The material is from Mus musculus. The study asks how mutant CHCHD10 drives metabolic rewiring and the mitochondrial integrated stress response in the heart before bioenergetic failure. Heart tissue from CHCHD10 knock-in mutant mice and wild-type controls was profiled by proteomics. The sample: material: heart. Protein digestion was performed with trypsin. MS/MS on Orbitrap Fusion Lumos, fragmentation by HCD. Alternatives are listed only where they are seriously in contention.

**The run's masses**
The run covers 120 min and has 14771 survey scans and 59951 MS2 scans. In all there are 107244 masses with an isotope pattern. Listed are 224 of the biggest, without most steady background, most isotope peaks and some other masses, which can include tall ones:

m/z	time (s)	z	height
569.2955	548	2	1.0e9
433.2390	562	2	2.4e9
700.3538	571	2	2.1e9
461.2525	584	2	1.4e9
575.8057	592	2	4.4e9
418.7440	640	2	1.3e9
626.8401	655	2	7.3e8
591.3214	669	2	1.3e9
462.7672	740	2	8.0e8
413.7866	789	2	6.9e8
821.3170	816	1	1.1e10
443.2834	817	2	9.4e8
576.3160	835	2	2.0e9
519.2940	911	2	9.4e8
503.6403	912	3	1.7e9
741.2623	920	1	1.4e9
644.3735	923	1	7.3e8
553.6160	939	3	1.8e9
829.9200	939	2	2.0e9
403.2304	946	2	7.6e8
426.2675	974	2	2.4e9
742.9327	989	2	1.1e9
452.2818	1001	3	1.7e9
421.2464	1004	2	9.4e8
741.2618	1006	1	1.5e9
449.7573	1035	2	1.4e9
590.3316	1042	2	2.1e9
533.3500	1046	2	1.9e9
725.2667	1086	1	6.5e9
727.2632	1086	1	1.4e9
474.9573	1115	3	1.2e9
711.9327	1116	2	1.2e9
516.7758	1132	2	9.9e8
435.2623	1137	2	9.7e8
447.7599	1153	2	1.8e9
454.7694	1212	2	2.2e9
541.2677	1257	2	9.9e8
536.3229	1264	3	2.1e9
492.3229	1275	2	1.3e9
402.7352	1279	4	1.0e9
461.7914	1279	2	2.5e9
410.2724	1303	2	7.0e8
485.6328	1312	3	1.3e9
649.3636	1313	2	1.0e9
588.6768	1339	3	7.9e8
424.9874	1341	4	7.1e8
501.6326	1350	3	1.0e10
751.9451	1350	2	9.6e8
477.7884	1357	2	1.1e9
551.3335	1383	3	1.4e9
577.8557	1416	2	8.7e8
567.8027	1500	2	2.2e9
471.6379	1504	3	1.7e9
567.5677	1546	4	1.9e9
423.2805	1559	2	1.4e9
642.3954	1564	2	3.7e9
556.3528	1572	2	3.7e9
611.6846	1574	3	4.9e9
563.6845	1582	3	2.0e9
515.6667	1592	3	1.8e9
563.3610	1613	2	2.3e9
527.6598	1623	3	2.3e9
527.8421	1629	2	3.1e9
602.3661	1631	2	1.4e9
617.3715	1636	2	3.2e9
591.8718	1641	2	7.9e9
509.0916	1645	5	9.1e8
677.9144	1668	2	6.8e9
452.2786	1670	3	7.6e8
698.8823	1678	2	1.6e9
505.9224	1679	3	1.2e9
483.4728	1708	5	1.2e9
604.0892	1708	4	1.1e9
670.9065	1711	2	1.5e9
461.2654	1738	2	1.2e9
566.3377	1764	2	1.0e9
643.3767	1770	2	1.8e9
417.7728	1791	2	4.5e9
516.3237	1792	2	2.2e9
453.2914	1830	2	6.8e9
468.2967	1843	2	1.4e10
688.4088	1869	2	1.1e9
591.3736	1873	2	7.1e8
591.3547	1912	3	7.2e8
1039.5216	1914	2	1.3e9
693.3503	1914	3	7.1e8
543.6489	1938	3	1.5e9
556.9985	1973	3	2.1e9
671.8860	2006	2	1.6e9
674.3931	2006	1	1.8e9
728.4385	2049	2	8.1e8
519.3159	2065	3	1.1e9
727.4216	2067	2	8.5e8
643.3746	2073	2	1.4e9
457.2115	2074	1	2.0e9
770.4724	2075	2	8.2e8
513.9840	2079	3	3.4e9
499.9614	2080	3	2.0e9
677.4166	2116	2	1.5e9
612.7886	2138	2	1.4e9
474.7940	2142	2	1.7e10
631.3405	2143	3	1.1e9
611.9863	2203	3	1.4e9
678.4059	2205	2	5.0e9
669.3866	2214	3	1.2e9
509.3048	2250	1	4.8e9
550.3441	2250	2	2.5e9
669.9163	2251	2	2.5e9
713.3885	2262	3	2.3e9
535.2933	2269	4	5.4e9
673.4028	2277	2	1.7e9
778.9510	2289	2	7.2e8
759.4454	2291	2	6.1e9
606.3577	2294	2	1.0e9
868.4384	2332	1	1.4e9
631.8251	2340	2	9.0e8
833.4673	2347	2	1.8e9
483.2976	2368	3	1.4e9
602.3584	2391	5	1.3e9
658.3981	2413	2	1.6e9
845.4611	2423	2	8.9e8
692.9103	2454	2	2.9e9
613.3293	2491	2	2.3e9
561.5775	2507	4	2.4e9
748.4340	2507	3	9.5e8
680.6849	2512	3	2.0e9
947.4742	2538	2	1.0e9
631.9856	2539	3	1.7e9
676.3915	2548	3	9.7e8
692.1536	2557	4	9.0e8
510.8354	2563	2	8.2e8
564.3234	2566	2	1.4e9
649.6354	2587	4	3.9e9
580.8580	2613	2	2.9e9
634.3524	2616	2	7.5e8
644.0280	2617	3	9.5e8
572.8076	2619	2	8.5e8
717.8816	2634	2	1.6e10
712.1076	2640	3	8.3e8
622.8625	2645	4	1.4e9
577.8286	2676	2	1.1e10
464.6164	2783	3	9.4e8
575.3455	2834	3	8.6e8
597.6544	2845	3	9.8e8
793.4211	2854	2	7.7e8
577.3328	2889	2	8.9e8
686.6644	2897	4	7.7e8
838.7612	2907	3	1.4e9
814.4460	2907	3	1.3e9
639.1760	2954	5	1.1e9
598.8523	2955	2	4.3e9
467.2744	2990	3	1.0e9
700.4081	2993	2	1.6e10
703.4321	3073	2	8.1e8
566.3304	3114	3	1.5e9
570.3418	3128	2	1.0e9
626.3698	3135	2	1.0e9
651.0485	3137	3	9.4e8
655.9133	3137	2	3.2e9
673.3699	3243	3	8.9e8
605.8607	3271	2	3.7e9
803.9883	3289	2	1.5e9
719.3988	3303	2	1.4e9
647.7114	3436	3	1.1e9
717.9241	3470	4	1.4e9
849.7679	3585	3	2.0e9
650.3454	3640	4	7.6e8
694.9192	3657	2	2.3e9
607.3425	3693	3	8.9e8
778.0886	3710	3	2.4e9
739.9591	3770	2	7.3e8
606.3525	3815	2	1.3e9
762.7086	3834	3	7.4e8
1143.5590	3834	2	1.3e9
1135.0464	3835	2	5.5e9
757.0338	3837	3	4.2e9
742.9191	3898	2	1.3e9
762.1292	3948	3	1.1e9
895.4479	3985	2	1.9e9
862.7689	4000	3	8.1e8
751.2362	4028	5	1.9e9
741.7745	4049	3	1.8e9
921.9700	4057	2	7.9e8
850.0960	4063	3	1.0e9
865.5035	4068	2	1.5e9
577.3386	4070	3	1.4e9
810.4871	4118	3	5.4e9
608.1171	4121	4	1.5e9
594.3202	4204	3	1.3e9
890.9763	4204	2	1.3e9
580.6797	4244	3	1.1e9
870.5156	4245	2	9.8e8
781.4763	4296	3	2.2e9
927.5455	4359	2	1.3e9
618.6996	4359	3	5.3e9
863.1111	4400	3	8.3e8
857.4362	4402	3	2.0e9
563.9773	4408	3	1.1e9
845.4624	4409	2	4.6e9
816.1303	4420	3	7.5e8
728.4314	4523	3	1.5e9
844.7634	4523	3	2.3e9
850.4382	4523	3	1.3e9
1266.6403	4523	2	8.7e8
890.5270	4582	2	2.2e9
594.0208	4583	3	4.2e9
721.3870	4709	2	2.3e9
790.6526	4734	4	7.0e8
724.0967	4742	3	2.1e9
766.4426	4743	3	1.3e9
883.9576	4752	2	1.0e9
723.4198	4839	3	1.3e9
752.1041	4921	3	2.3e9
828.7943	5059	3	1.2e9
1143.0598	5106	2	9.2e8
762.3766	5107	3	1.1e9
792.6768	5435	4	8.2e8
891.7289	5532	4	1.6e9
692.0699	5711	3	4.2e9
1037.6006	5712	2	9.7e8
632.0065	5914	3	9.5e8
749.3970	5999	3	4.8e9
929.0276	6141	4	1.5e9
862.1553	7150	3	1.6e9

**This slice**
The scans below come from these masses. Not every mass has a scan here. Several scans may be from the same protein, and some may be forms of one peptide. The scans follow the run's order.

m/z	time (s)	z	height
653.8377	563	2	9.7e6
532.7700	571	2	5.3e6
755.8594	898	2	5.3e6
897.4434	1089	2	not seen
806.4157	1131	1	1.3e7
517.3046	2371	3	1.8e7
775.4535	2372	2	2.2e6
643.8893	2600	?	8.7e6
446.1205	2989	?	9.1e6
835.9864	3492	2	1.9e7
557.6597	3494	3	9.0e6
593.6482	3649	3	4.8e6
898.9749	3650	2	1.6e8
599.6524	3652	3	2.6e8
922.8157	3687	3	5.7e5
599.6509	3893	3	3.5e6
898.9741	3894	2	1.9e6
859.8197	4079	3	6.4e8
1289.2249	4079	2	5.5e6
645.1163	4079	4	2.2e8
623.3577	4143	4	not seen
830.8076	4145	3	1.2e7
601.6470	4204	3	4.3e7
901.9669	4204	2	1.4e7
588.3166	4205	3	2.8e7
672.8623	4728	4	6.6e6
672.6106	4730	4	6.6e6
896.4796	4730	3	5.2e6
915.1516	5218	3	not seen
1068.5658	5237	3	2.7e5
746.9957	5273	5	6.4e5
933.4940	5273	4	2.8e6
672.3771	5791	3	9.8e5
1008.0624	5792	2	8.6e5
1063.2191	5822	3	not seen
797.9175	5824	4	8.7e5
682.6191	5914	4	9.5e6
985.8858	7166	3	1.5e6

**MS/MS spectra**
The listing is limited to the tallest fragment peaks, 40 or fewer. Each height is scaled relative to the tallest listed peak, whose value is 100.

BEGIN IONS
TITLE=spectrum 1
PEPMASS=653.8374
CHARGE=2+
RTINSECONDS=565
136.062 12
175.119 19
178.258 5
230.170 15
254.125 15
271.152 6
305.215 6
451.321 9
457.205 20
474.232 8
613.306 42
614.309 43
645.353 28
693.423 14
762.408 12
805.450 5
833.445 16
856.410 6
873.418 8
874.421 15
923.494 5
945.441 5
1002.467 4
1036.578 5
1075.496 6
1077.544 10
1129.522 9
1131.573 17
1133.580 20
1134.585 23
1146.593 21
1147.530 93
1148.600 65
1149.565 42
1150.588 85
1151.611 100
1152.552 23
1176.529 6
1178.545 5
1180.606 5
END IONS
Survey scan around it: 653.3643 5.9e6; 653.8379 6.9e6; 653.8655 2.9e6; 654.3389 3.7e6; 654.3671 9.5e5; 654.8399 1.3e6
Annotation: {"175.119": "y1", "305.215": "tag ion", "457.205": "y4-NH3", "474.232": "y4", "762.408": "b7", "805.450": "a8", "833.445": "b8", "945.441": "y11"}
Best hit: (+304.21)-GGGGTAGAP(+15.99)GER
Confidence in the match: 40%
Competing matches: something else (60%)
From: Collagen alpha-3(VI) chain (Col6a3, E9PWQ3), if the peptide is right

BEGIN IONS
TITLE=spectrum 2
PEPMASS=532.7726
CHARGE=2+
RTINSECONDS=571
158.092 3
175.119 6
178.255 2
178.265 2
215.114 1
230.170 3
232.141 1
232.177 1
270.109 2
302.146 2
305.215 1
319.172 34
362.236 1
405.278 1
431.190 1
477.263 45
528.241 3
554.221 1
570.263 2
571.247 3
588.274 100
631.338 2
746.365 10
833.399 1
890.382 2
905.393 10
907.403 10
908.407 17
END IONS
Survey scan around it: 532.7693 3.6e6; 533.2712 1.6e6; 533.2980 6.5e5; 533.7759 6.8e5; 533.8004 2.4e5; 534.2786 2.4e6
Annotation: {"158.092": "y1-NH3", "175.119": "y1", "215.114": "y2-NH3", "232.141": "y2", "270.109": "internal-DPG", "302.146": "y3-NH3", "305.215": "tag ion", "319.172": "y3", "362.236": "b1", "477.263": "b2", "570.263": "y6-H2O", "571.247": "y6-NH3", "588.274": "y6", "631.338": "b4", "746.365": "b5", "833.399": "b6"}
Best hit: (+304.21)-GDPGDSGR
Confidence in the match: 90%
From: Collagen alpha-3(VI) chain (Col6a3, E9PWQ3)

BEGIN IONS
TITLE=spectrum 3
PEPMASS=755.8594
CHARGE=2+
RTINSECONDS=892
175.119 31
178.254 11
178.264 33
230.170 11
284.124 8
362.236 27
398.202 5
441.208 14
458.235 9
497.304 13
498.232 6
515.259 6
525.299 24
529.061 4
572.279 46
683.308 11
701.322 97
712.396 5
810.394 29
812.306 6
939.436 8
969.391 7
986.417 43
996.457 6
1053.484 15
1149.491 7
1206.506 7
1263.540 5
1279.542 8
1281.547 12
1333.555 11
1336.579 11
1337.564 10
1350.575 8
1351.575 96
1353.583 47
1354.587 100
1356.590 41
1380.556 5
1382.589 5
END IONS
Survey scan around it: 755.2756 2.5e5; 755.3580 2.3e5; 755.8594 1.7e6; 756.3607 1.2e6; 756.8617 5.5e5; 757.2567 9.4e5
Annotation: {"175.119": "y1", "284.124": "internal-PGE", "362.236": "b1", "441.208": "y4-NH3", "458.235": "y4", "497.304": "a2", "498.232": "y5-NH3", "515.259": "y5", "525.299": "b2", "572.279": "y6", "683.308": "y7-H2O", "701.322": "y7", "810.394": "b5", "939.436": "b6", "969.391": "y10-NH3", "986.417": "y10", "996.457": "b7", "1053.484": "b8", "1149.491": "y11"}
Best hit: (+304.21)-GYP(+15.99)GDEGGPGER
Confidence in the match: 70%
Competing matches: something else (30%)
From: Collagen alpha-3(VI) chain (Col6a3, E9PWQ3), if the peptide is right

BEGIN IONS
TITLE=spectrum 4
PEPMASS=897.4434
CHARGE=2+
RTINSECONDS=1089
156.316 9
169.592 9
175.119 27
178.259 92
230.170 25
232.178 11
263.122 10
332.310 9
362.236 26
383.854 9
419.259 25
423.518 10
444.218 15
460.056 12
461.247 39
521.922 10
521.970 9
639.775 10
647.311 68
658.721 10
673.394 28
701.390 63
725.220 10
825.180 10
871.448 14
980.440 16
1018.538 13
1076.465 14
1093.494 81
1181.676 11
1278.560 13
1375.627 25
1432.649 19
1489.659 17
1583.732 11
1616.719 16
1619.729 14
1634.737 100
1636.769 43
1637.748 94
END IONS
Annotation: {"175.119": "y1", "362.236": "b1", "419.259": "b2", "444.218": "y4-NH3", "461.247": "y4", "647.311": "y6", "673.394": "a5", "701.390": "b5", "871.448": "b7", "980.440": "y9", "1018.538": "b8", "1076.465": "y10-NH3", "1093.494": "y10", "1278.560": "y12", "1375.627": "y13", "1432.649": "y14"}
Best hit: (+304.21)-GGPGQP(+15.99)GFEGEQGTR
Confidence in the match: 90%
From: Collagen alpha-3(VI) chain (Col6a3, E9PWQ3)

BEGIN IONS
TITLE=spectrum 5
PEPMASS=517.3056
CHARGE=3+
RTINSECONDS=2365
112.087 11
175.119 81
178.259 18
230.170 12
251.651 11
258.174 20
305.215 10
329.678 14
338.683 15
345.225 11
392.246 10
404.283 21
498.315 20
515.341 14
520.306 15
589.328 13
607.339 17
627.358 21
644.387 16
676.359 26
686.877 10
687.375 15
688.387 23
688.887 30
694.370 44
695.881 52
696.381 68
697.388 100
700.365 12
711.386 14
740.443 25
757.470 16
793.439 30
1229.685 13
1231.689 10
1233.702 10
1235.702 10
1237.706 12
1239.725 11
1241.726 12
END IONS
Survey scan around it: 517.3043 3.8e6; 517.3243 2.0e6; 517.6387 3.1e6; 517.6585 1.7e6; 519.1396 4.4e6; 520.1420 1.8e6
Annotation: {"112.087": "imm(R-NH3)", "175.119": "y1", "258.174": "y4 2+", "305.215": "tag ion", "392.246": "b1", "498.315": "y4-NH3", "515.341": "y4", "520.306": "b2", "589.328": "b3-H2O", "607.339": "b3", "627.358": "y5-NH3", "644.387": "y5", "676.359": "b4-H2O", "694.370": "b4", "740.443": "y6-NH3", "757.470": "y6", "793.439": "b5"}
Best hit: (+304.21)-SQSSVLEAIRR
Confidence in the match: 99%
From: Collagen alpha-3(VI) chain (Col6a3, E9PWQ3)

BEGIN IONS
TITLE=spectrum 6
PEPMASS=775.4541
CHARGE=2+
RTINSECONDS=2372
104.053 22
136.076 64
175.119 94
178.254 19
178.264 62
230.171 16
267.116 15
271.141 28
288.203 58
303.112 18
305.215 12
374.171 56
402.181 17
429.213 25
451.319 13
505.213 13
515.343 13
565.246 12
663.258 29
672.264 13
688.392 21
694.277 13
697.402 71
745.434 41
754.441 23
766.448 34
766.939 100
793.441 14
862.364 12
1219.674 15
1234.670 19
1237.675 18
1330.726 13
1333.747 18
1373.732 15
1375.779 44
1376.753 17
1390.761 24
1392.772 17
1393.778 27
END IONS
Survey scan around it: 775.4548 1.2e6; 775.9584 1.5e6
Same neutral mass as scan 5, at another charge and at about the same time. Recurring here: that scan's b5, y1 and y4.
Annotation: {"175.119": "y1", "305.215": "tag ion", "515.343": "y4", "688.392": "b10 2+", "766.448": "prec-H2O 2+", "766.939": "prec-NH3 2+", "793.441": "b5", "1219.674": "b9", "1375.779": "b10"}
Best hit: (+304.21)-SQSSVLEAIRR
Confidence in the match: 90%
From: Collagen alpha-3(VI) chain (Col6a3, E9PWQ3)

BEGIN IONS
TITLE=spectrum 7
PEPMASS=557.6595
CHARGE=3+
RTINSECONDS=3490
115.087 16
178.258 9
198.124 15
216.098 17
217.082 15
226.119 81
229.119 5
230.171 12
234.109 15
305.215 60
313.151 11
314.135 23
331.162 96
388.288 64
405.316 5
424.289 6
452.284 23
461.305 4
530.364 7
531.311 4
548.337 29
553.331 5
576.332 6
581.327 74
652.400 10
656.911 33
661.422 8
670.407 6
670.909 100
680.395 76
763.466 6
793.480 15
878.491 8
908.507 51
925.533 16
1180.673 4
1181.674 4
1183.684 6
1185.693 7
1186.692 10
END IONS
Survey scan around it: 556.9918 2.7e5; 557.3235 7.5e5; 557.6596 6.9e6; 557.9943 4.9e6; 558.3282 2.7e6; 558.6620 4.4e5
Annotation: {"198.124": "internal-PQ-CO", "216.098": "y2-H2O", "217.082": "y2-NH3", "226.119": "internal-PQ", "229.119": "internal-EV", "234.109": "y2", "305.215": "tag ion", "313.151": "y3-H2O", "314.135": "y3-NH3", "331.162": "y3", "424.289": "a1", "452.284": "b1", "530.364": "internal-K(+304.21)P", "548.337": "internal-DK(+304.21)", "553.331": "a2", "581.327": "b2", "652.400": "a3", "661.422": "internal-IDK(+304.21)", "670.909": "b6 2+", "680.395": "b3", "763.466": "y4", "793.480": "b4", "878.491": "y5", "908.507": "b5"}
Best hit: (+304.21)-FEVIDK(+304.21)PQS
Confidence in the match: 99%
From: ATP synthase peripheral stalk subunit F6, mitochondrial (Atp5pf, P97450)

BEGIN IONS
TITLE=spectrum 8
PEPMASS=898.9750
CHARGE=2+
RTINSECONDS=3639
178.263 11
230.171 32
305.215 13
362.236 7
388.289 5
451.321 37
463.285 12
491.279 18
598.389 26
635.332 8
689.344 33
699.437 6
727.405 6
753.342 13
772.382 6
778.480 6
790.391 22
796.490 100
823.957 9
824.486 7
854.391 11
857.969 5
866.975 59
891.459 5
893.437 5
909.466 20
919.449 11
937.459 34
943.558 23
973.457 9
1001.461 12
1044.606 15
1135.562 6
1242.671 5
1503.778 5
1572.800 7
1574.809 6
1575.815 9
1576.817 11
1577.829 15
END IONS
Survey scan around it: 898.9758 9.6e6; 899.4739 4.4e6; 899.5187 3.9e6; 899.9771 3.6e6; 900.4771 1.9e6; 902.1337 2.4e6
Annotation: {"305.215": "tag ion", "362.236": "b1", "451.321": "y1", "463.285": "a2", "491.279": "b2", "598.389": "y2", "689.344": "b4-CH4SO", "699.437": "y3", "753.342": "b4", "778.480": "y4-H2O", "790.391": "b5-CH4SO", "796.490": "y4", "854.391": "b5", "866.975": "prec-CH4SO 2+", "937.459": "b6-CH4SO", "943.558": "y5", "973.457": "a6", "1001.461": "b6", "1044.606": "y6", "1135.562": "b8-CH4SO", "1242.671": "y8-CH4SO"}
Best hit: (+304.21)-GEM(+15.99)DTFPTFK(+304.21)
Confidence in the match: 99%
From: ATP synthase peripheral stalk subunit F6, mitochondrial (Atp5pf, P97450)

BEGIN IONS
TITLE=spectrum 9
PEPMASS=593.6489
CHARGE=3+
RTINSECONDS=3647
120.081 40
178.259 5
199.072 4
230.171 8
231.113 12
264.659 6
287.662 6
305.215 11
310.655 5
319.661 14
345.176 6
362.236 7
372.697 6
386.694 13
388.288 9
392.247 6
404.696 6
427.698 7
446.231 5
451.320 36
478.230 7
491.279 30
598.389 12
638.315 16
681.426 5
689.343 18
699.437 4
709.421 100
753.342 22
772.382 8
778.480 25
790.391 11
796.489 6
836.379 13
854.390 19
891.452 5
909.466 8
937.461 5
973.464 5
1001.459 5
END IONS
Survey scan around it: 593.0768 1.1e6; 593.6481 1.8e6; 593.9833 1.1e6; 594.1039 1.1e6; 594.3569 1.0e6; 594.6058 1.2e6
Against scan 8, this peptide measures about 18.01 Da lighter. Shared peaks include scan 8's b1, b2, b4, b5, b6, y1 and y2. Shifted by that mass: that scan's y3 to 681.426, y4 to 778.480.
Annotation: {"120.081": "imm(F)", "231.113": "internal-T(-18.01)F", "305.215": "tag ion", "362.236": "b1", "451.320": "y1", "491.279": "b2", "598.389": "y2", "638.315": "b3", "681.426": "y3", "689.343": "b4-CH4SO", "753.342": "b4", "778.480": "y4", "790.391": "b5-CH4SO", "836.379": "b5-H2O", "854.390": "b5", "937.461": "b6-CH4SO", "973.464": "a6", "1001.459": "b6"}
Best hit: (+304.21)-GEM(+15.99)DTFPT(-18.01)FK(+304.21)
Confidence in the match: 80%
Competing matches: something else (20%)
From: ATP synthase peripheral stalk subunit F6, mitochondrial (Atp5pf, P97450), if the peptide is right

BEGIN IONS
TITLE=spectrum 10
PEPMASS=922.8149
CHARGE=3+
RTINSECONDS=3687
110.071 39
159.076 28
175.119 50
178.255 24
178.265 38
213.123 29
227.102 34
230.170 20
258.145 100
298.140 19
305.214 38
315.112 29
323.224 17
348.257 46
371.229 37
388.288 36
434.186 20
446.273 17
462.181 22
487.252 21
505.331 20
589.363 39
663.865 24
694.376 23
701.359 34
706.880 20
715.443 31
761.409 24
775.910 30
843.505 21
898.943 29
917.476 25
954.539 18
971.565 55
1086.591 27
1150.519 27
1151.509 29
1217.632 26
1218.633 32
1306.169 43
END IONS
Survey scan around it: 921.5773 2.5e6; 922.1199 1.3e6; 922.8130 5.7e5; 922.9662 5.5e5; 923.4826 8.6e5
Annotation: {"110.071": "imm(H)", "175.119": "y1", "305.214": "tag ion", "371.229": "internal-VISA", "446.273": "y4", "706.880": "b9 2+", "715.443": "y7", "843.505": "y8", "954.539": "y9-NH3", "971.565": "y9", "1086.591": "y10", "1217.632": "y11", "1218.633": "y11 isotope"}
Best hit: (+304.21)-TRPEFYLNSHMDQQGVISAIR
Confidence in the match: 90%
From: Collagen alpha-3(VI) chain (Col6a3, E9PWQ3)

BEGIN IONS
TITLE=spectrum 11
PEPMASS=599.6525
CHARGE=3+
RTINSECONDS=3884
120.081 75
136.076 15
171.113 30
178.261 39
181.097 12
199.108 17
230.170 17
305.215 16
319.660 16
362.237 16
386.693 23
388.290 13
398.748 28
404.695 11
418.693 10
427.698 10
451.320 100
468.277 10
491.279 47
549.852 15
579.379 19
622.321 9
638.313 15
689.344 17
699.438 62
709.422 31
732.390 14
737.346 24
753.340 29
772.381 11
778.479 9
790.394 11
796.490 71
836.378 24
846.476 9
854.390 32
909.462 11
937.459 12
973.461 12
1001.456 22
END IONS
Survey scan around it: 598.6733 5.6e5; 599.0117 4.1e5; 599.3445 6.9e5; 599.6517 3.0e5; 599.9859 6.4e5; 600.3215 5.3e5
Same neutral mass as scan 8, in a different charge state, but 4 min later. Shared peaks include scan 8's b1, b2, b4, b5, b6, y1, y3 and y4.
Annotation: {"120.081": "imm(F)", "171.113": "internal-PT-CO", "181.097": "internal-PT-H2O", "199.108": "internal-PT", "305.215": "tag ion", "362.237": "b1", "398.748": "y4 2+", "451.320": "y1", "491.279": "b2", "638.313": "b3", "689.344": "b4-CH4SO", "699.438": "y3", "753.340": "b4", "778.479": "y4-H2O", "790.394": "b5-CH4SO", "796.490": "y4", "836.378": "b5-H2O", "854.390": "b5", "937.459": "b6-CH4SO", "973.461": "a6", "1001.456": "b6"}
Best hit: (+304.21)-GEM(+15.99)DTFPTFK(+304.21)
Confidence in the match: 99%
From: ATP synthase peripheral stalk subunit F6, mitochondrial (Atp5pf, P97450)

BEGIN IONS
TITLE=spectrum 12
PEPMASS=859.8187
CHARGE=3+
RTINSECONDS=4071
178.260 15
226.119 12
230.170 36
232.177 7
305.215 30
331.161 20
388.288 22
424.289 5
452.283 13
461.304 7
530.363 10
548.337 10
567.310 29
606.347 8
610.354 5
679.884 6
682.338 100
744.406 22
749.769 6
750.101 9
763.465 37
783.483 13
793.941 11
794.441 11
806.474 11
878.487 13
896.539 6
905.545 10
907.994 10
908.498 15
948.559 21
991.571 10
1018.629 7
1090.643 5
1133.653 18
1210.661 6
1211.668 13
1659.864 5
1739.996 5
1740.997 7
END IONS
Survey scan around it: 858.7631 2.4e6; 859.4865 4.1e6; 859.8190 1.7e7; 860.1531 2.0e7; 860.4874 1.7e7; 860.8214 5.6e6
Relative to scan 7, this peptide measures about 906.48 Da heavier. Recurring here: scan 7's b1, y3, y4 and y5.
Annotation: {"226.119": "internal-PQ", "305.215": "tag ion", "331.161": "y3", "424.289": "a1", "452.283": "b1", "530.363": "internal-PK(+304.21)", "548.337": "internal-DK(+304.21)", "567.310": "b2", "606.347": "b5 2+", "679.884": "b6 2+", "682.338": "b3", "744.406": "b7 2+", "763.465": "y4", "793.941": "b8 2+", "794.441": "b8 2+ isotope", "806.474": "internal-PK(+304.21)FE", "878.487": "y5", "905.545": "internal-PK(+304.21)FEV", "907.994": "b10 2+", "908.498": "b10 2+ isotope", "948.559": "y11 2+", "991.571": "y6", "1018.629": "internal-PK(+304.21)FEVI", "1090.643": "y7"}
Best hit: (+304.21)-FDDPK(+304.21)FEVIDK(+304.21)PQS
Confidence in the match: 99%
From: ATP synthase peripheral stalk subunit F6, mitochondrial (Atp5pf, P97450)

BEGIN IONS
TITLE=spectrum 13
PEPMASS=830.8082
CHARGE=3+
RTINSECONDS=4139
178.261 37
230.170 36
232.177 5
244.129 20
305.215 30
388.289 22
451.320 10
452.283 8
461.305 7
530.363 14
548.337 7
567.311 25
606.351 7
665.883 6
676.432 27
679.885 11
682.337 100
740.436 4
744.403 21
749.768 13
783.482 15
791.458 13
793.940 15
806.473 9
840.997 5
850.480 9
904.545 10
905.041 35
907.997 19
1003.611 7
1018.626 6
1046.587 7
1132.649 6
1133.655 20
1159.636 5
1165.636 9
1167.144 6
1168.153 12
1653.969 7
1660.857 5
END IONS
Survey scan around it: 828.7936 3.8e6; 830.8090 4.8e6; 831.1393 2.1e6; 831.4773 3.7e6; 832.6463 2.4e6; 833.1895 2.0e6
Relative to scan 12, this peptide measures about 87.03 Da lighter. Recurring here: scan 12's b1, b2, b3, b5 2+, b6 2+, b7 2+, b8 2+ and b10 2+. Shifted by that mass: that scan's y3 to 244.129 (y2 here), y4 to 676.432 (y3 here), y5 to 791.458 (y4 here), y6 to 904.545 (y5 here), y7 to 1003.611 (y6 here).
Annotation: {"244.129": "y2", "305.215": "tag ion", "452.283": "b1", "530.363": "internal-PK(+304.21)", "548.337": "internal-DK(+304.21)", "567.311": "b2", "606.351": "b5 2+", "676.432": "y3", "679.885": "b6 2+", "682.337": "b3", "744.403": "b7 2+", "791.458": "y4", "793.940": "b8 2+", "806.473": "internal-PK(+304.21)FE", "850.480": "b9 2+", "904.545": "y5", "905.041": "y10 2+", "907.997": "b10 2+", "1003.611": "y6", "1018.626": "internal-PK(+304.21)FEVI", "1132.649": "y7"}
Best hit: (+304.21)-FDDPK(+304.21)FEVIDK(+304.21)PQ
Confidence in the match: 99%
From: ATP synthase peripheral stalk subunit F6, mitochondrial (Atp5pf, P97450)

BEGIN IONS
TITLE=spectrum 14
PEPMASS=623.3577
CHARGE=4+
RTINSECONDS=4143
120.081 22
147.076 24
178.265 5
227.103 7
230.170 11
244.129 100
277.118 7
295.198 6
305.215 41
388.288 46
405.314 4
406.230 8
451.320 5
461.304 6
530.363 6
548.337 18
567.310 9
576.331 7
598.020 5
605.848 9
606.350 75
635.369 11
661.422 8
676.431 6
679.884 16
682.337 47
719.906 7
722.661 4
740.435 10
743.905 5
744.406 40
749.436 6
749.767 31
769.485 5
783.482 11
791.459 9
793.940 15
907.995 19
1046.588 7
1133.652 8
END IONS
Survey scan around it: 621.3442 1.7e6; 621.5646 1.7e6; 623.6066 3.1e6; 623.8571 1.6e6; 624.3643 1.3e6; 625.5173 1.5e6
Same neutral mass as scan 13, at another charge and at about the same time. The peaks in common include scan 13's b5 2+, b6 2+, b7 2+, b8 2+, b10 2+, y2, y3 and y4.
Annotation: {"120.081": "imm(F)", "147.076": "y1", "227.103": "y2-NH3", "244.129": "y2", "277.118": "internal-FE", "305.215": "tag ion", "530.363": "internal-PK(+304.21)", "548.337": "internal-DK(+304.21)", "567.310": "b2", "606.350": "b5 2+", "661.422": "internal-IDK(+304.21)", "676.431": "y3", "679.884": "b6 2+", "682.337": "b3", "744.406": "b7 2+", "749.767": "b11 3+", "791.459": "y4", "793.940": "b8 2+", "907.995": "b10 2+"}
Best hit: (+304.21)-FDDPK(+304.21)FEVIDK(+304.21)PQ
Confidence in the match: 99%
From: ATP synthase peripheral stalk subunit F6, mitochondrial (Atp5pf, P97450)

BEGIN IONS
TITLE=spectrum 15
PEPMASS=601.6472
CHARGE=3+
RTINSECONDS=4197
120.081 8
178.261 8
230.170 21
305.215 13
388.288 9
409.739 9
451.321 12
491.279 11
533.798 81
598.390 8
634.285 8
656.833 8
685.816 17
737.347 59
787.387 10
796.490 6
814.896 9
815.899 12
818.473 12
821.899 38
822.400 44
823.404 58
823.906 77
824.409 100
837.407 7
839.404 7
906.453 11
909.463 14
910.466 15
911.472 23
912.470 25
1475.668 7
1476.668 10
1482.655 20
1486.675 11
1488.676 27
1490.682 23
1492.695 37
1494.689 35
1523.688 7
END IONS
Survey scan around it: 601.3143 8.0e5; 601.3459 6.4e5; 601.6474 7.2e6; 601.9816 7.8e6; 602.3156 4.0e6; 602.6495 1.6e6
Annotation: no assignments
Best hit: no reliable match

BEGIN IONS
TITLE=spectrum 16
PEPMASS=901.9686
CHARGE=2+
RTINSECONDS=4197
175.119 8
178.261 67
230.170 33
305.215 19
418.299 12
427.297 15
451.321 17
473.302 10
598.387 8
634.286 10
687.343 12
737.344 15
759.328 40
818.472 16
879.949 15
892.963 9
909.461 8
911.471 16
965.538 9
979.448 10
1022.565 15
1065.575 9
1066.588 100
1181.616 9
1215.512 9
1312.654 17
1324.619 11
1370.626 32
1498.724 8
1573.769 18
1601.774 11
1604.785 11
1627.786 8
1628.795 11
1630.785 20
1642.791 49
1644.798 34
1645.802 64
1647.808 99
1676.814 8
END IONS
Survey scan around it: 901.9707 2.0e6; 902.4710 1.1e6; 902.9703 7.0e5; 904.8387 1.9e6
Annotation: no assignments
Best hit: no reliable match

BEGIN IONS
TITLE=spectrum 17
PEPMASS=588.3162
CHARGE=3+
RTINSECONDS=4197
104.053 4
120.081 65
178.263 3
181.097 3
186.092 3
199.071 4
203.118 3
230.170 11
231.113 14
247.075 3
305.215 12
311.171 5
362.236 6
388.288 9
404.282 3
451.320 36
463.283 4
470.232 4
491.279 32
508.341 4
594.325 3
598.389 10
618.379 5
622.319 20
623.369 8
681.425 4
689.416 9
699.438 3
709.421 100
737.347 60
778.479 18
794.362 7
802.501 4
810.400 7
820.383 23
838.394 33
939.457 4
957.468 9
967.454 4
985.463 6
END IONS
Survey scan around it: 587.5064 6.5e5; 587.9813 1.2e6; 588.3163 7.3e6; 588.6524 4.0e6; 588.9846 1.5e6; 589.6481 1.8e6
Compared with scan 8, this peptide measures about 34.01 Da lighter. Recurring here: scan 8's b1, b2, y1 and y2.
Annotation: {"104.053": "imm(M)", "120.081": "imm(F)", "181.097": "internal-PT(-18.01)", "203.118": "internal-T(-18.01)F-CO", "231.113": "internal-T(-18.01)F", "247.075": "internal-MD", "305.215": "tag ion", "362.236": "b1", "451.320": "y1", "491.279": "b2", "594.325": "a3", "598.389": "y2", "622.319": "b3", "681.425": "y3", "737.347": "b4", "778.479": "y4", "810.400": "a5", "820.383": "b5-H2O", "838.394": "b5", "957.468": "a6", "967.454": "b6-H2O", "985.463": "b6"}
Best hit: (+304.21)-GEMDTFPT(-18.01)FK(+304.21)
Confidence in the match: 85%
Competing matches: something else (15%)
From: ATP synthase peripheral stalk subunit F6, mitochondrial (Atp5pf, P97450)

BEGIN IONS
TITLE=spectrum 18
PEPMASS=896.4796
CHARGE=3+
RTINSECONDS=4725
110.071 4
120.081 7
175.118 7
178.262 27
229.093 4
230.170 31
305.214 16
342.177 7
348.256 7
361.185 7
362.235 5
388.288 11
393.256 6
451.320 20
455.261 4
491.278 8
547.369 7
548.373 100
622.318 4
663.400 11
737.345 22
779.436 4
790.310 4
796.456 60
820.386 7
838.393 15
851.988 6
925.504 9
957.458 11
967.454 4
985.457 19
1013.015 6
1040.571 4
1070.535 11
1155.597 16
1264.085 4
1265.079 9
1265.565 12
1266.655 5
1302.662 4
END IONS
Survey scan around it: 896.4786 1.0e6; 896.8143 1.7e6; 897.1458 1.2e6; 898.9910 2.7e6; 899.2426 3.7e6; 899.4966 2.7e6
Compared with scan 11, this peptide measures about 890.48 Da heavier. Recurring here: that scan's b1, b2 and y1.
Annotation: {"120.081": "imm(F)", "305.214": "tag ion", "362.235": "b1", "451.320": "y1", "491.278": "b2", "548.373": "y2", "622.318": "b3", "663.400": "y3", "737.345": "b4", "820.386": "b5-H2O", "838.393": "b5", "851.988": "y9 2+", "967.454": "b6-H2O", "985.457": "b6", "1013.015": "b12 2+", "1040.571": "internal-PTFK(+304.21)FD", "1070.535": "b13 2+"}
Best hit: (+304.21)-GEMDTFPTFK(+304.21)FDDPK(+304.21)
Confidence in the match: 99%
From: ATP synthase peripheral stalk subunit F6, mitochondrial (Atp5pf, P97450)

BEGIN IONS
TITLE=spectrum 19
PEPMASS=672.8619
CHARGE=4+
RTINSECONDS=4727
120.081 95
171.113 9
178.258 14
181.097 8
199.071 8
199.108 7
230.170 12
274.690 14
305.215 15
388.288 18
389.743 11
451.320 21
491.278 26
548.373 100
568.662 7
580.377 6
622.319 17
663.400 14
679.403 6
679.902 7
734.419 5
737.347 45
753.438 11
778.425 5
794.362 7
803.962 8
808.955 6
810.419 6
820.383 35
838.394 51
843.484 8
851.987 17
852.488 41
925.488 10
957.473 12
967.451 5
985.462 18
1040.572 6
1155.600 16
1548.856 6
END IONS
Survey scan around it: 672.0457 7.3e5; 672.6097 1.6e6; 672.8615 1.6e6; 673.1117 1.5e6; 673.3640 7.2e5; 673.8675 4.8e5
Annotation: {"120.081": "imm(F)", "171.113": "internal-PT-CO", "181.097": "internal-PT-H2O", "199.108": "internal-PT", "274.690": "y2 2+", "305.215": "tag ion", "451.320": "y1", "491.278": "b2", "548.373": "y2", "580.377": "internal-FK(+304.21)", "622.319": "b3", "663.400": "y3", "679.403": "y6 2+", "679.902": "y6 2+ isotope", "737.347": "b4", "778.425": "y4", "820.383": "b5-H2O", "838.394": "b5", "851.987": "y9 2+", "852.488": "y9 2+ isotope", "925.488": "y5", "957.473": "a6", "967.451": "b6-H2O", "985.462": "b6", "1040.572": "internal-PTFK(+304.21)FD"}
Best hit: (+304.21)-GEMDTFPTFK(+304.21)FDDPK(+304.21) selected as M+1
Confidence in the match: 99%
From: ATP synthase peripheral stalk subunit F6, mitochondrial (Atp5pf, P97450)

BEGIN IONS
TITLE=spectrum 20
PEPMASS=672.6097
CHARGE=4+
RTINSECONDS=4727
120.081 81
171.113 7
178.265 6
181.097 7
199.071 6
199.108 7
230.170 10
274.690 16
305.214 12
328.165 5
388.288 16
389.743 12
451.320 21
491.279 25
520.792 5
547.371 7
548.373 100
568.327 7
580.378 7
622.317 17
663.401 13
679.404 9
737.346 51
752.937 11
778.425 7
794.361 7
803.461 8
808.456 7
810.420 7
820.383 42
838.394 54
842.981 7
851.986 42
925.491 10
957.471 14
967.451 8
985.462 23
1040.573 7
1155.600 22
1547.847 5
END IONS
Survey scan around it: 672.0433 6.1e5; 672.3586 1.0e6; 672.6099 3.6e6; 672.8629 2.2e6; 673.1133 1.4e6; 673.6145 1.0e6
Same neutral mass as scan 18, at another charge and at about the same time. Recurring here: scan 18's b3, b4, b5, b6, y1, y2, y3 and y9 2+.
Annotation: {"120.081": "imm(F)", "171.113": "internal-PT-CO", "181.097": "internal-PT-H2O", "199.108": "internal-PT", "274.690": "y2 2+", "305.214": "tag ion", "451.320": "y1", "491.279": "b2", "548.373": "y2", "568.327": "y9 3+", "580.378": "internal-FK(+304.21)", "622.317": "b3", "663.401": "y3", "679.404": "y6 2+", "737.346": "b4", "752.937": "y7 2+", "778.425": "y4", "803.461": "y8 2+", "820.383": "b5-H2O", "838.394": "b5", "842.981": "y9-H2O 2+", "851.986": "y9 2+", "925.491": "y5", "957.471": "a6", "967.451": "b6-H2O", "985.462": "b6", "1040.573": "internal-PTFK(+304.21)FD"}
Best hit: (+304.21)-GEMDTFPTFK(+304.21)FDDPK(+304.21)
Confidence in the match: 99%
From: ATP synthase peripheral stalk subunit F6, mitochondrial (Atp5pf, P97450)

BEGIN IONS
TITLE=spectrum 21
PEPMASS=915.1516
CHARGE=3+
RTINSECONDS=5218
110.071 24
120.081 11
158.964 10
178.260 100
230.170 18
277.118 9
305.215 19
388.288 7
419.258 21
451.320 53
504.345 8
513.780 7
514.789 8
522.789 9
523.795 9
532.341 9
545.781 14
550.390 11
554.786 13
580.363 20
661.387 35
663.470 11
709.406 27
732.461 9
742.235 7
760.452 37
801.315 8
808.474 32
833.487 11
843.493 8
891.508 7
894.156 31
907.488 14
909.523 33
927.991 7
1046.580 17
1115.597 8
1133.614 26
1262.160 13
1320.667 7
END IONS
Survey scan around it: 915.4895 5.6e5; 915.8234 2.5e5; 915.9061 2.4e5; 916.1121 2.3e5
Annotation: {"110.071": "imm(H)", "120.081": "imm(F)", "277.118": "internal-FE", "305.215": "tag ion", "419.258": "b1", "451.320": "y1", "504.345": "a2", "514.789": "y6-H2O 2+", "523.795": "y6 2+", "532.341": "b2", "580.363": "y2", "661.387": "b3", "709.406": "y3", "732.461": "a4", "760.452": "b4", "808.474": "y4", "843.493": "b5-CH4SO", "891.508": "y5-H2O", "907.488": "b5", "909.523": "y5", "1046.580": "y6", "1115.597": "y7-H2O", "1133.614": "y7"}
Best hit: (+304.21)-NIEVM(+15.99)NSFELLSHTVEEK(+304.21)
Confidence in the match: 99%
From: COP9 signalosome complex subunit 6 (Cops6, O88545)

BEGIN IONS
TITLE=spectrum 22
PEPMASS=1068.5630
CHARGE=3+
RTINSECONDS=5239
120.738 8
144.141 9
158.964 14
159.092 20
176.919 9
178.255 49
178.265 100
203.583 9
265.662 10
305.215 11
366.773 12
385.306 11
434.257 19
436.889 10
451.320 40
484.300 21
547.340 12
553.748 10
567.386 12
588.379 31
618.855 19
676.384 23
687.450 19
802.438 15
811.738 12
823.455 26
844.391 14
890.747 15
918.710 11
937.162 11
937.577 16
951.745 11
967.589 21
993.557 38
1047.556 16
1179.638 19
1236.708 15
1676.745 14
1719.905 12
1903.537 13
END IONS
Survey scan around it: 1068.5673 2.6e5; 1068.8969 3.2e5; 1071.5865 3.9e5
Annotation: {"159.092": "imm(W)", "305.215": "tag ion", "434.257": "b1", "451.320": "y1", "547.340": "b2", "588.379": "y2", "618.855": "y8 2+", "676.384": "b3", "687.450": "y3", "823.455": "b4", "993.557": "b6", "1179.638": "b7", "1236.708": "y8"}
Best hit: (+304.21)-ELEFLGWYTTGGPPDPSDIHVHK(+304.21)
Confidence in the match: 99%
From: COP9 signalosome complex subunit 6 (Cops6, O88545)

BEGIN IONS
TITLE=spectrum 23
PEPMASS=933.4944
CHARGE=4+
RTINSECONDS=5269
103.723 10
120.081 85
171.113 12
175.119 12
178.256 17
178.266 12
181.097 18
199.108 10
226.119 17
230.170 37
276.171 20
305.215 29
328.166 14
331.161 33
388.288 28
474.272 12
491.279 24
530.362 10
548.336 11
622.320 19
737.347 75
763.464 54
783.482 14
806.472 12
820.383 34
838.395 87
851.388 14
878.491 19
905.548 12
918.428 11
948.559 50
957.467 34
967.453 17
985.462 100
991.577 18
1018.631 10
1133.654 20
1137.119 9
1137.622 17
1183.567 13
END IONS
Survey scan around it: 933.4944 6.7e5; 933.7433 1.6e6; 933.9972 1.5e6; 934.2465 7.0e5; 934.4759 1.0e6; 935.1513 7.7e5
Compared with scan 12, the neutral mass is about 1153.51 Da heavier. Recurring here: that scan's y3, y4, y5, y6 and y11 2+.
Annotation: {"120.081": "imm(F)", "305.215": "tag ion", "331.161": "y3", "763.464": "y4", "806.472": "internal-PK(+304.21)FE", "878.491": "y5", "905.548": "internal-PK(+304.21)FEV", "918.428": "b13 2+", "948.559": "y11 2+", "991.577": "y6", "1018.631": "internal-PK(+304.21)FEVI", "1137.119": "y14 2+", "1137.622": "y14 2+ isotope"}
Best hit: GEMDTFPTFK(+304.21)FDDPK(+304.21)FEVIDK(+304.21)PQS
Confidence in the match: 90%
From: ATP synthase peripheral stalk subunit F6, mitochondrial (Atp5pf, P97450)

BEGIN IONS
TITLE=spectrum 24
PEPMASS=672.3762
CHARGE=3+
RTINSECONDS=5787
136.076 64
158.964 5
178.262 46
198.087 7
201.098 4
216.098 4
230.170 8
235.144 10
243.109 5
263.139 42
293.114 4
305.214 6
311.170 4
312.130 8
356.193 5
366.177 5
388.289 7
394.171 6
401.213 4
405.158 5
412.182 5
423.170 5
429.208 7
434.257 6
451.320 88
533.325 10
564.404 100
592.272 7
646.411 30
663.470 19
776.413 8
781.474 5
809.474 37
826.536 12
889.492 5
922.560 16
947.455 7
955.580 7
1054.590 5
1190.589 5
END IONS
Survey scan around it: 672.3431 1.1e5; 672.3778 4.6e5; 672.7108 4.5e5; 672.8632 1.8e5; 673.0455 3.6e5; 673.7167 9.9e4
Annotation: {"136.076": "imm(Y)", "198.087": "internal-SQ-H2O", "216.098": "internal-SQ", "235.144": "internal-VY-CO", "243.109": "internal-GNA", "263.139": "internal-VY", "293.114": "internal-EY", "305.214": "tag ion", "312.130": "b4-H2O", "356.193": "internal-IGNA", "401.213": "a5", "412.182": "b5-NH3", "429.208": "b5", "451.320": "y1", "564.404": "y2", "592.272": "b6", "663.470": "y3", "826.536": "y4", "947.455": "b10", "955.580": "y5"}
Best hit: GGSQVYIGNALEYVLK(+304.21)
Confidence in the match: 99%
From: Collagen alpha-3(VI) chain (Col6a3, E9PWQ3)

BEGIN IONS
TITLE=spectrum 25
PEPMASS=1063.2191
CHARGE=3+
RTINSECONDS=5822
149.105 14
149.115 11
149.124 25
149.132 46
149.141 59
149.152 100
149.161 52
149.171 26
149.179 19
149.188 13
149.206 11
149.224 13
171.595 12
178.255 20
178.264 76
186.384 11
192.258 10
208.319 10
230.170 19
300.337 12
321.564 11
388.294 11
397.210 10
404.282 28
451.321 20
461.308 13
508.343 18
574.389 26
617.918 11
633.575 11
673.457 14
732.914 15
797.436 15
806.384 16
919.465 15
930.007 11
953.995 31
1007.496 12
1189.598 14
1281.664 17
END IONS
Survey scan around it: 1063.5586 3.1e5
Annotation: {"404.282": "b1", "451.321": "y1", "461.308": "b2", "574.389": "b3", "673.457": "b4", "732.914": "y9 2+", "797.436": "y10 2+", "953.995": "y13 2+", "1281.664": "b9"}
Best hit: (+304.21)-VGLVQYN(+0.98)SDPTDEFFLRDFSTK(+304.21)
Confidence in the match: 70%
Competing matches: (+304.21)-VGLVQ(+0.98)YNSDPTDEFFLRDFSTK(+304.21) (15%); something else (15%)
From: Collagen alpha-3(VI) chain (Col6a3, E9PWQ3)

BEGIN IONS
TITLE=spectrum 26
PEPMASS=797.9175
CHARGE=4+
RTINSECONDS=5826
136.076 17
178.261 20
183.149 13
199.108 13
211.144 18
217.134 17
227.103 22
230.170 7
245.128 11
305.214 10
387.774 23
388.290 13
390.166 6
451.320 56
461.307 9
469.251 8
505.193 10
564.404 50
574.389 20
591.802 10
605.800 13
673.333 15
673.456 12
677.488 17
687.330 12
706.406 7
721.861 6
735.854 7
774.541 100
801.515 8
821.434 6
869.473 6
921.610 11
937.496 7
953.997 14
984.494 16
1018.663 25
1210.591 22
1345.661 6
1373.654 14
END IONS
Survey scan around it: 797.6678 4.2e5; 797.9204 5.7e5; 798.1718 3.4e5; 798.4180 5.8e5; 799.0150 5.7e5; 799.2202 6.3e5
Annotation: {"136.076": "imm(Y)", "305.214": "tag ion", "451.320": "y1", "461.307": "b2", "574.389": "b3", "673.456": "b4", "801.515": "b5", "953.997": "y13 2+"}
Best hit: (+304.21)-VGLVQYN(+0.98)SDPTDEFFLRDFSTK(+304.21) selected as M+1
Confidence in the match: 80%
Competing matches: (+304.21)-VGLVQYNSDPTDEFFLRDFSTK(+304.21) selected as M+2 (5%); something else (15%)
A deamidated peptide is hard to tell from a heavier isotope of the unmodified one.
From: Collagen alpha-3(VI) chain (Col6a3, E9PWQ3)

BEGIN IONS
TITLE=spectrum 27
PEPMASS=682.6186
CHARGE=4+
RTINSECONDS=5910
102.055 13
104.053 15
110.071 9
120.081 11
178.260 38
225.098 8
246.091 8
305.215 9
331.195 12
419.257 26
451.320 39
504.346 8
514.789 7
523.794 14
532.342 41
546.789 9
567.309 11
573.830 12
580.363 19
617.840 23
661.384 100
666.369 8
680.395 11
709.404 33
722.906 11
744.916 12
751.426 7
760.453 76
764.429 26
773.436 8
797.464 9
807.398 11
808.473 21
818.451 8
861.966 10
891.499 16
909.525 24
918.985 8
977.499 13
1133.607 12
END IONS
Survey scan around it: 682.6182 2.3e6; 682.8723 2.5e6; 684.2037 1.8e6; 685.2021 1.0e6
Against scan 21, the neutral mass is about 15.99 Da lighter. Shared peaks include that scan's b4, y1, y2, y3, y4, y5, y6 2+ and y7. Shifted by that mass: that scan's b5 to 891.499.
Annotation: {"102.055": "imm(E)", "104.053": "imm(M)", "110.071": "imm(H)", "120.081": "imm(F)", "225.098": "internal-SH", "246.091": "internal-MN", "305.215": "tag ion", "419.257": "b1", "451.320": "y1", "504.346": "a2", "514.789": "y6-H2O 2+", "523.794": "y6 2+", "532.342": "b2", "567.309": "y7 2+", "580.363": "y2", "661.384": "b3", "680.395": "y9 2+", "709.404": "y3", "744.916": "y10 2+", "760.453": "b4", "808.473": "y4", "818.451": "y11 2+", "861.966": "y12 2+", "891.499": "b5", "909.525": "y5", "918.985": "y13 2+", "1133.607": "y7"}
Best hit: (+304.21)-NIEVMNSFELLSHTVEEK(+304.21)
Confidence in the match: 99%
From: COP9 signalosome complex subunit 6 (Cops6, O88545)

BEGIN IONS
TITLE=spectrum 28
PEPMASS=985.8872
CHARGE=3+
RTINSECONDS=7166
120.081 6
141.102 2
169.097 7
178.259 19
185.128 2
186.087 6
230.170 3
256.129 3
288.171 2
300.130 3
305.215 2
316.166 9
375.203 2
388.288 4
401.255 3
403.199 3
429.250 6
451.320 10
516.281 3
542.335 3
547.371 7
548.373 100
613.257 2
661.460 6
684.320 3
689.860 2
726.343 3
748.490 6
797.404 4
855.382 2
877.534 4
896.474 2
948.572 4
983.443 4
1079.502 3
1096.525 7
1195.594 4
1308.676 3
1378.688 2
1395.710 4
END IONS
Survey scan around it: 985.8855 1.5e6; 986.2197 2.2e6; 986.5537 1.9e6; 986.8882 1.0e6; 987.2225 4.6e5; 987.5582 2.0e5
Annotation: {"120.081": "imm(F)", "141.102": "internal-PA-CO", "169.097": "internal-PA", "185.128": "internal-LA", "186.087": "b2", "256.129": "internal-SPA", "300.130": "b3", "305.215": "tag ion", "316.166": "internal-PAF", "403.199": "internal-SPAF", "429.250": "internal-PAFI", "451.320": "y1", "542.335": "internal-PAFIL", "548.373": "y2", "613.257": "b6", "661.460": "y3", "684.320": "internal-PSELEQ", "726.343": "b7", "748.490": "y4", "855.382": "b8", "877.534": "y5", "948.572": "y6", "983.443": "b9", "1079.502": "b10-NH3", "1096.525": "b10", "1195.594": "b11", "1308.676": "b12", "1378.688": "b13-NH3", "1395.710": "b13"}
Best hit: NANPSELEQIVLSPAFILAAESLPK(+304.21)
Confidence in the match: 99%
From: Collagen alpha-3(VI) chain (Col6a3, E9PWQ3)

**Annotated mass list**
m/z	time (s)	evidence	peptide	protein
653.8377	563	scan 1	(+304.21)-GGGGTAGAP(+15.99)GER (only a guess)	Col6a3, if the peptide is right
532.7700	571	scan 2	(+304.21)-GDPGDSGR	Col6a3
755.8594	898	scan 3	(+304.21)-GYP(+15.99)GDEGGPGER (uncertain)	Col6a3, if the peptide is right
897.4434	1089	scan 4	(+304.21)-GGPGQP(+15.99)GFEGEQGTR	Col6a3
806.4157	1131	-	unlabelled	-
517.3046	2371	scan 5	(+304.21)-SQSSVLEAIRR	Col6a3
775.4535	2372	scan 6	(+304.21)-SQSSVLEAIRR	Col6a3
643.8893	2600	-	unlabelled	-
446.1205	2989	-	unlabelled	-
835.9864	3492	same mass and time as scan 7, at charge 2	(+304.21)-FEVIDK(+304.21)PQS	Atp5pf
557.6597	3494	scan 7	(+304.21)-FEVIDK(+304.21)PQS	Atp5pf
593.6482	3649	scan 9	(+304.21)-GEM(+15.99)DTFPT(-18.01)FK(+304.21) (uncertain)	Atp5pf, if the peptide is right
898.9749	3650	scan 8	(+304.21)-GEM(+15.99)DTFPTFK(+304.21)	Atp5pf
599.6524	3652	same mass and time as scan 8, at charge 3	(+304.21)-GEM(+15.99)DTFPTFK(+304.21)	Atp5pf
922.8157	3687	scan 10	(+304.21)-TRPEFYLNSHMDQQGVISAIR	Col6a3
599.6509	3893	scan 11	(+304.21)-GEM(+15.99)DTFPTFK(+304.21)	Atp5pf
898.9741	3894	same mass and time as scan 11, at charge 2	(+304.21)-GEM(+15.99)DTFPTFK(+304.21)	Atp5pf
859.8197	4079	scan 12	(+304.21)-FDDPK(+304.21)FEVIDK(+304.21)PQS	Atp5pf
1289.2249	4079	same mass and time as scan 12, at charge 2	(+304.21)-FDDPK(+304.21)FEVIDK(+304.21)PQS	Atp5pf
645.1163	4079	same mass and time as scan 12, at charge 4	(+304.21)-FDDPK(+304.21)FEVIDK(+304.21)PQS	Atp5pf
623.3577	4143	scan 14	(+304.21)-FDDPK(+304.21)FEVIDK(+304.21)PQ	Atp5pf
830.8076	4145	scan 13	(+304.21)-FDDPK(+304.21)FEVIDK(+304.21)PQ	Atp5pf
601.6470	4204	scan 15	unlabelled	-
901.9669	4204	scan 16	unlabelled	-
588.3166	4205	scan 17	(+304.21)-GEMDTFPT(-18.01)FK(+304.21)	Atp5pf
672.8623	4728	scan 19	(+304.21)-GEMDTFPTFK(+304.21)FDDPK(+304.21) selected as M+1	Atp5pf
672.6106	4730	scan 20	(+304.21)-GEMDTFPTFK(+304.21)FDDPK(+304.21)	Atp5pf
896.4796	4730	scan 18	(+304.21)-GEMDTFPTFK(+304.21)FDDPK(+304.21)	Atp5pf
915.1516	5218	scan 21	(+304.21)-NIEVM(+15.99)NSFELLSHTVEEK(+304.21)	Cops6
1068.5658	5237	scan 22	(+304.21)-ELEFLGWYTTGGPPDPSDIHVHK(+304.21)	Cops6
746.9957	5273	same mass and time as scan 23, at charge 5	GEMDTFPTFK(+304.21)FDDPK(+304.21)FEVIDK(+304.21)PQS	Atp5pf
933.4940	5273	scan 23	GEMDTFPTFK(+304.21)FDDPK(+304.21)FEVIDK(+304.21)PQS	Atp5pf
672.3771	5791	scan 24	GGSQVYIGNALEYVLK(+304.21)	Col6a3
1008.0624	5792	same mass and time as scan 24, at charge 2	GGSQVYIGNALEYVLK(+304.21)	Col6a3
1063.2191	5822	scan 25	(+304.21)-VGLVQYN(+0.98)SDPTDEFFLRDFSTK(+304.21) (uncertain)	Col6a3
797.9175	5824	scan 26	(+304.21)-VGLVQYN(+0.98)SDPTDEFFLRDFSTK(+304.21) selected as M+1 (uncertain)	Col6a3
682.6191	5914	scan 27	(+304.21)-NIEVMNSFELLSHTVEEK(+304.21)	Cops6
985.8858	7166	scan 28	NANPSELEQIVLSPAFILAAESLPK(+304.21)	Col6a3

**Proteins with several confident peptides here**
- Scans 2, 4, 5, 6, 10, 24, 25, 26 and 28: 7 peptides of Collagen alpha-3(VI) chain (Col6a3, E9PWQ3). These scans cover residues 976-1000, 1073-1093, 1303-1318, 1492-1502, 1675-1696, 2152-2159 and 2210-2224 of its 3284 residues. Scans 1 and 3 may belong here too.
- Scans 7, 8, 11, 12, 13, 14, 17, 18, 19, 20 and 23: 6 peptides of ATP synthase peripheral stalk subunit F6, mitochondrial (Atp5pf, P97450). These scans cover residues 85-108 of its 108 residues. Scan 9 may belong here too.
- Scans 21, 22 and 27: 2 peptides of COP9 signalosome complex subunit 6 (Cops6, O88545). These scans cover residues 77-94 and 115-137 of its 324 residues.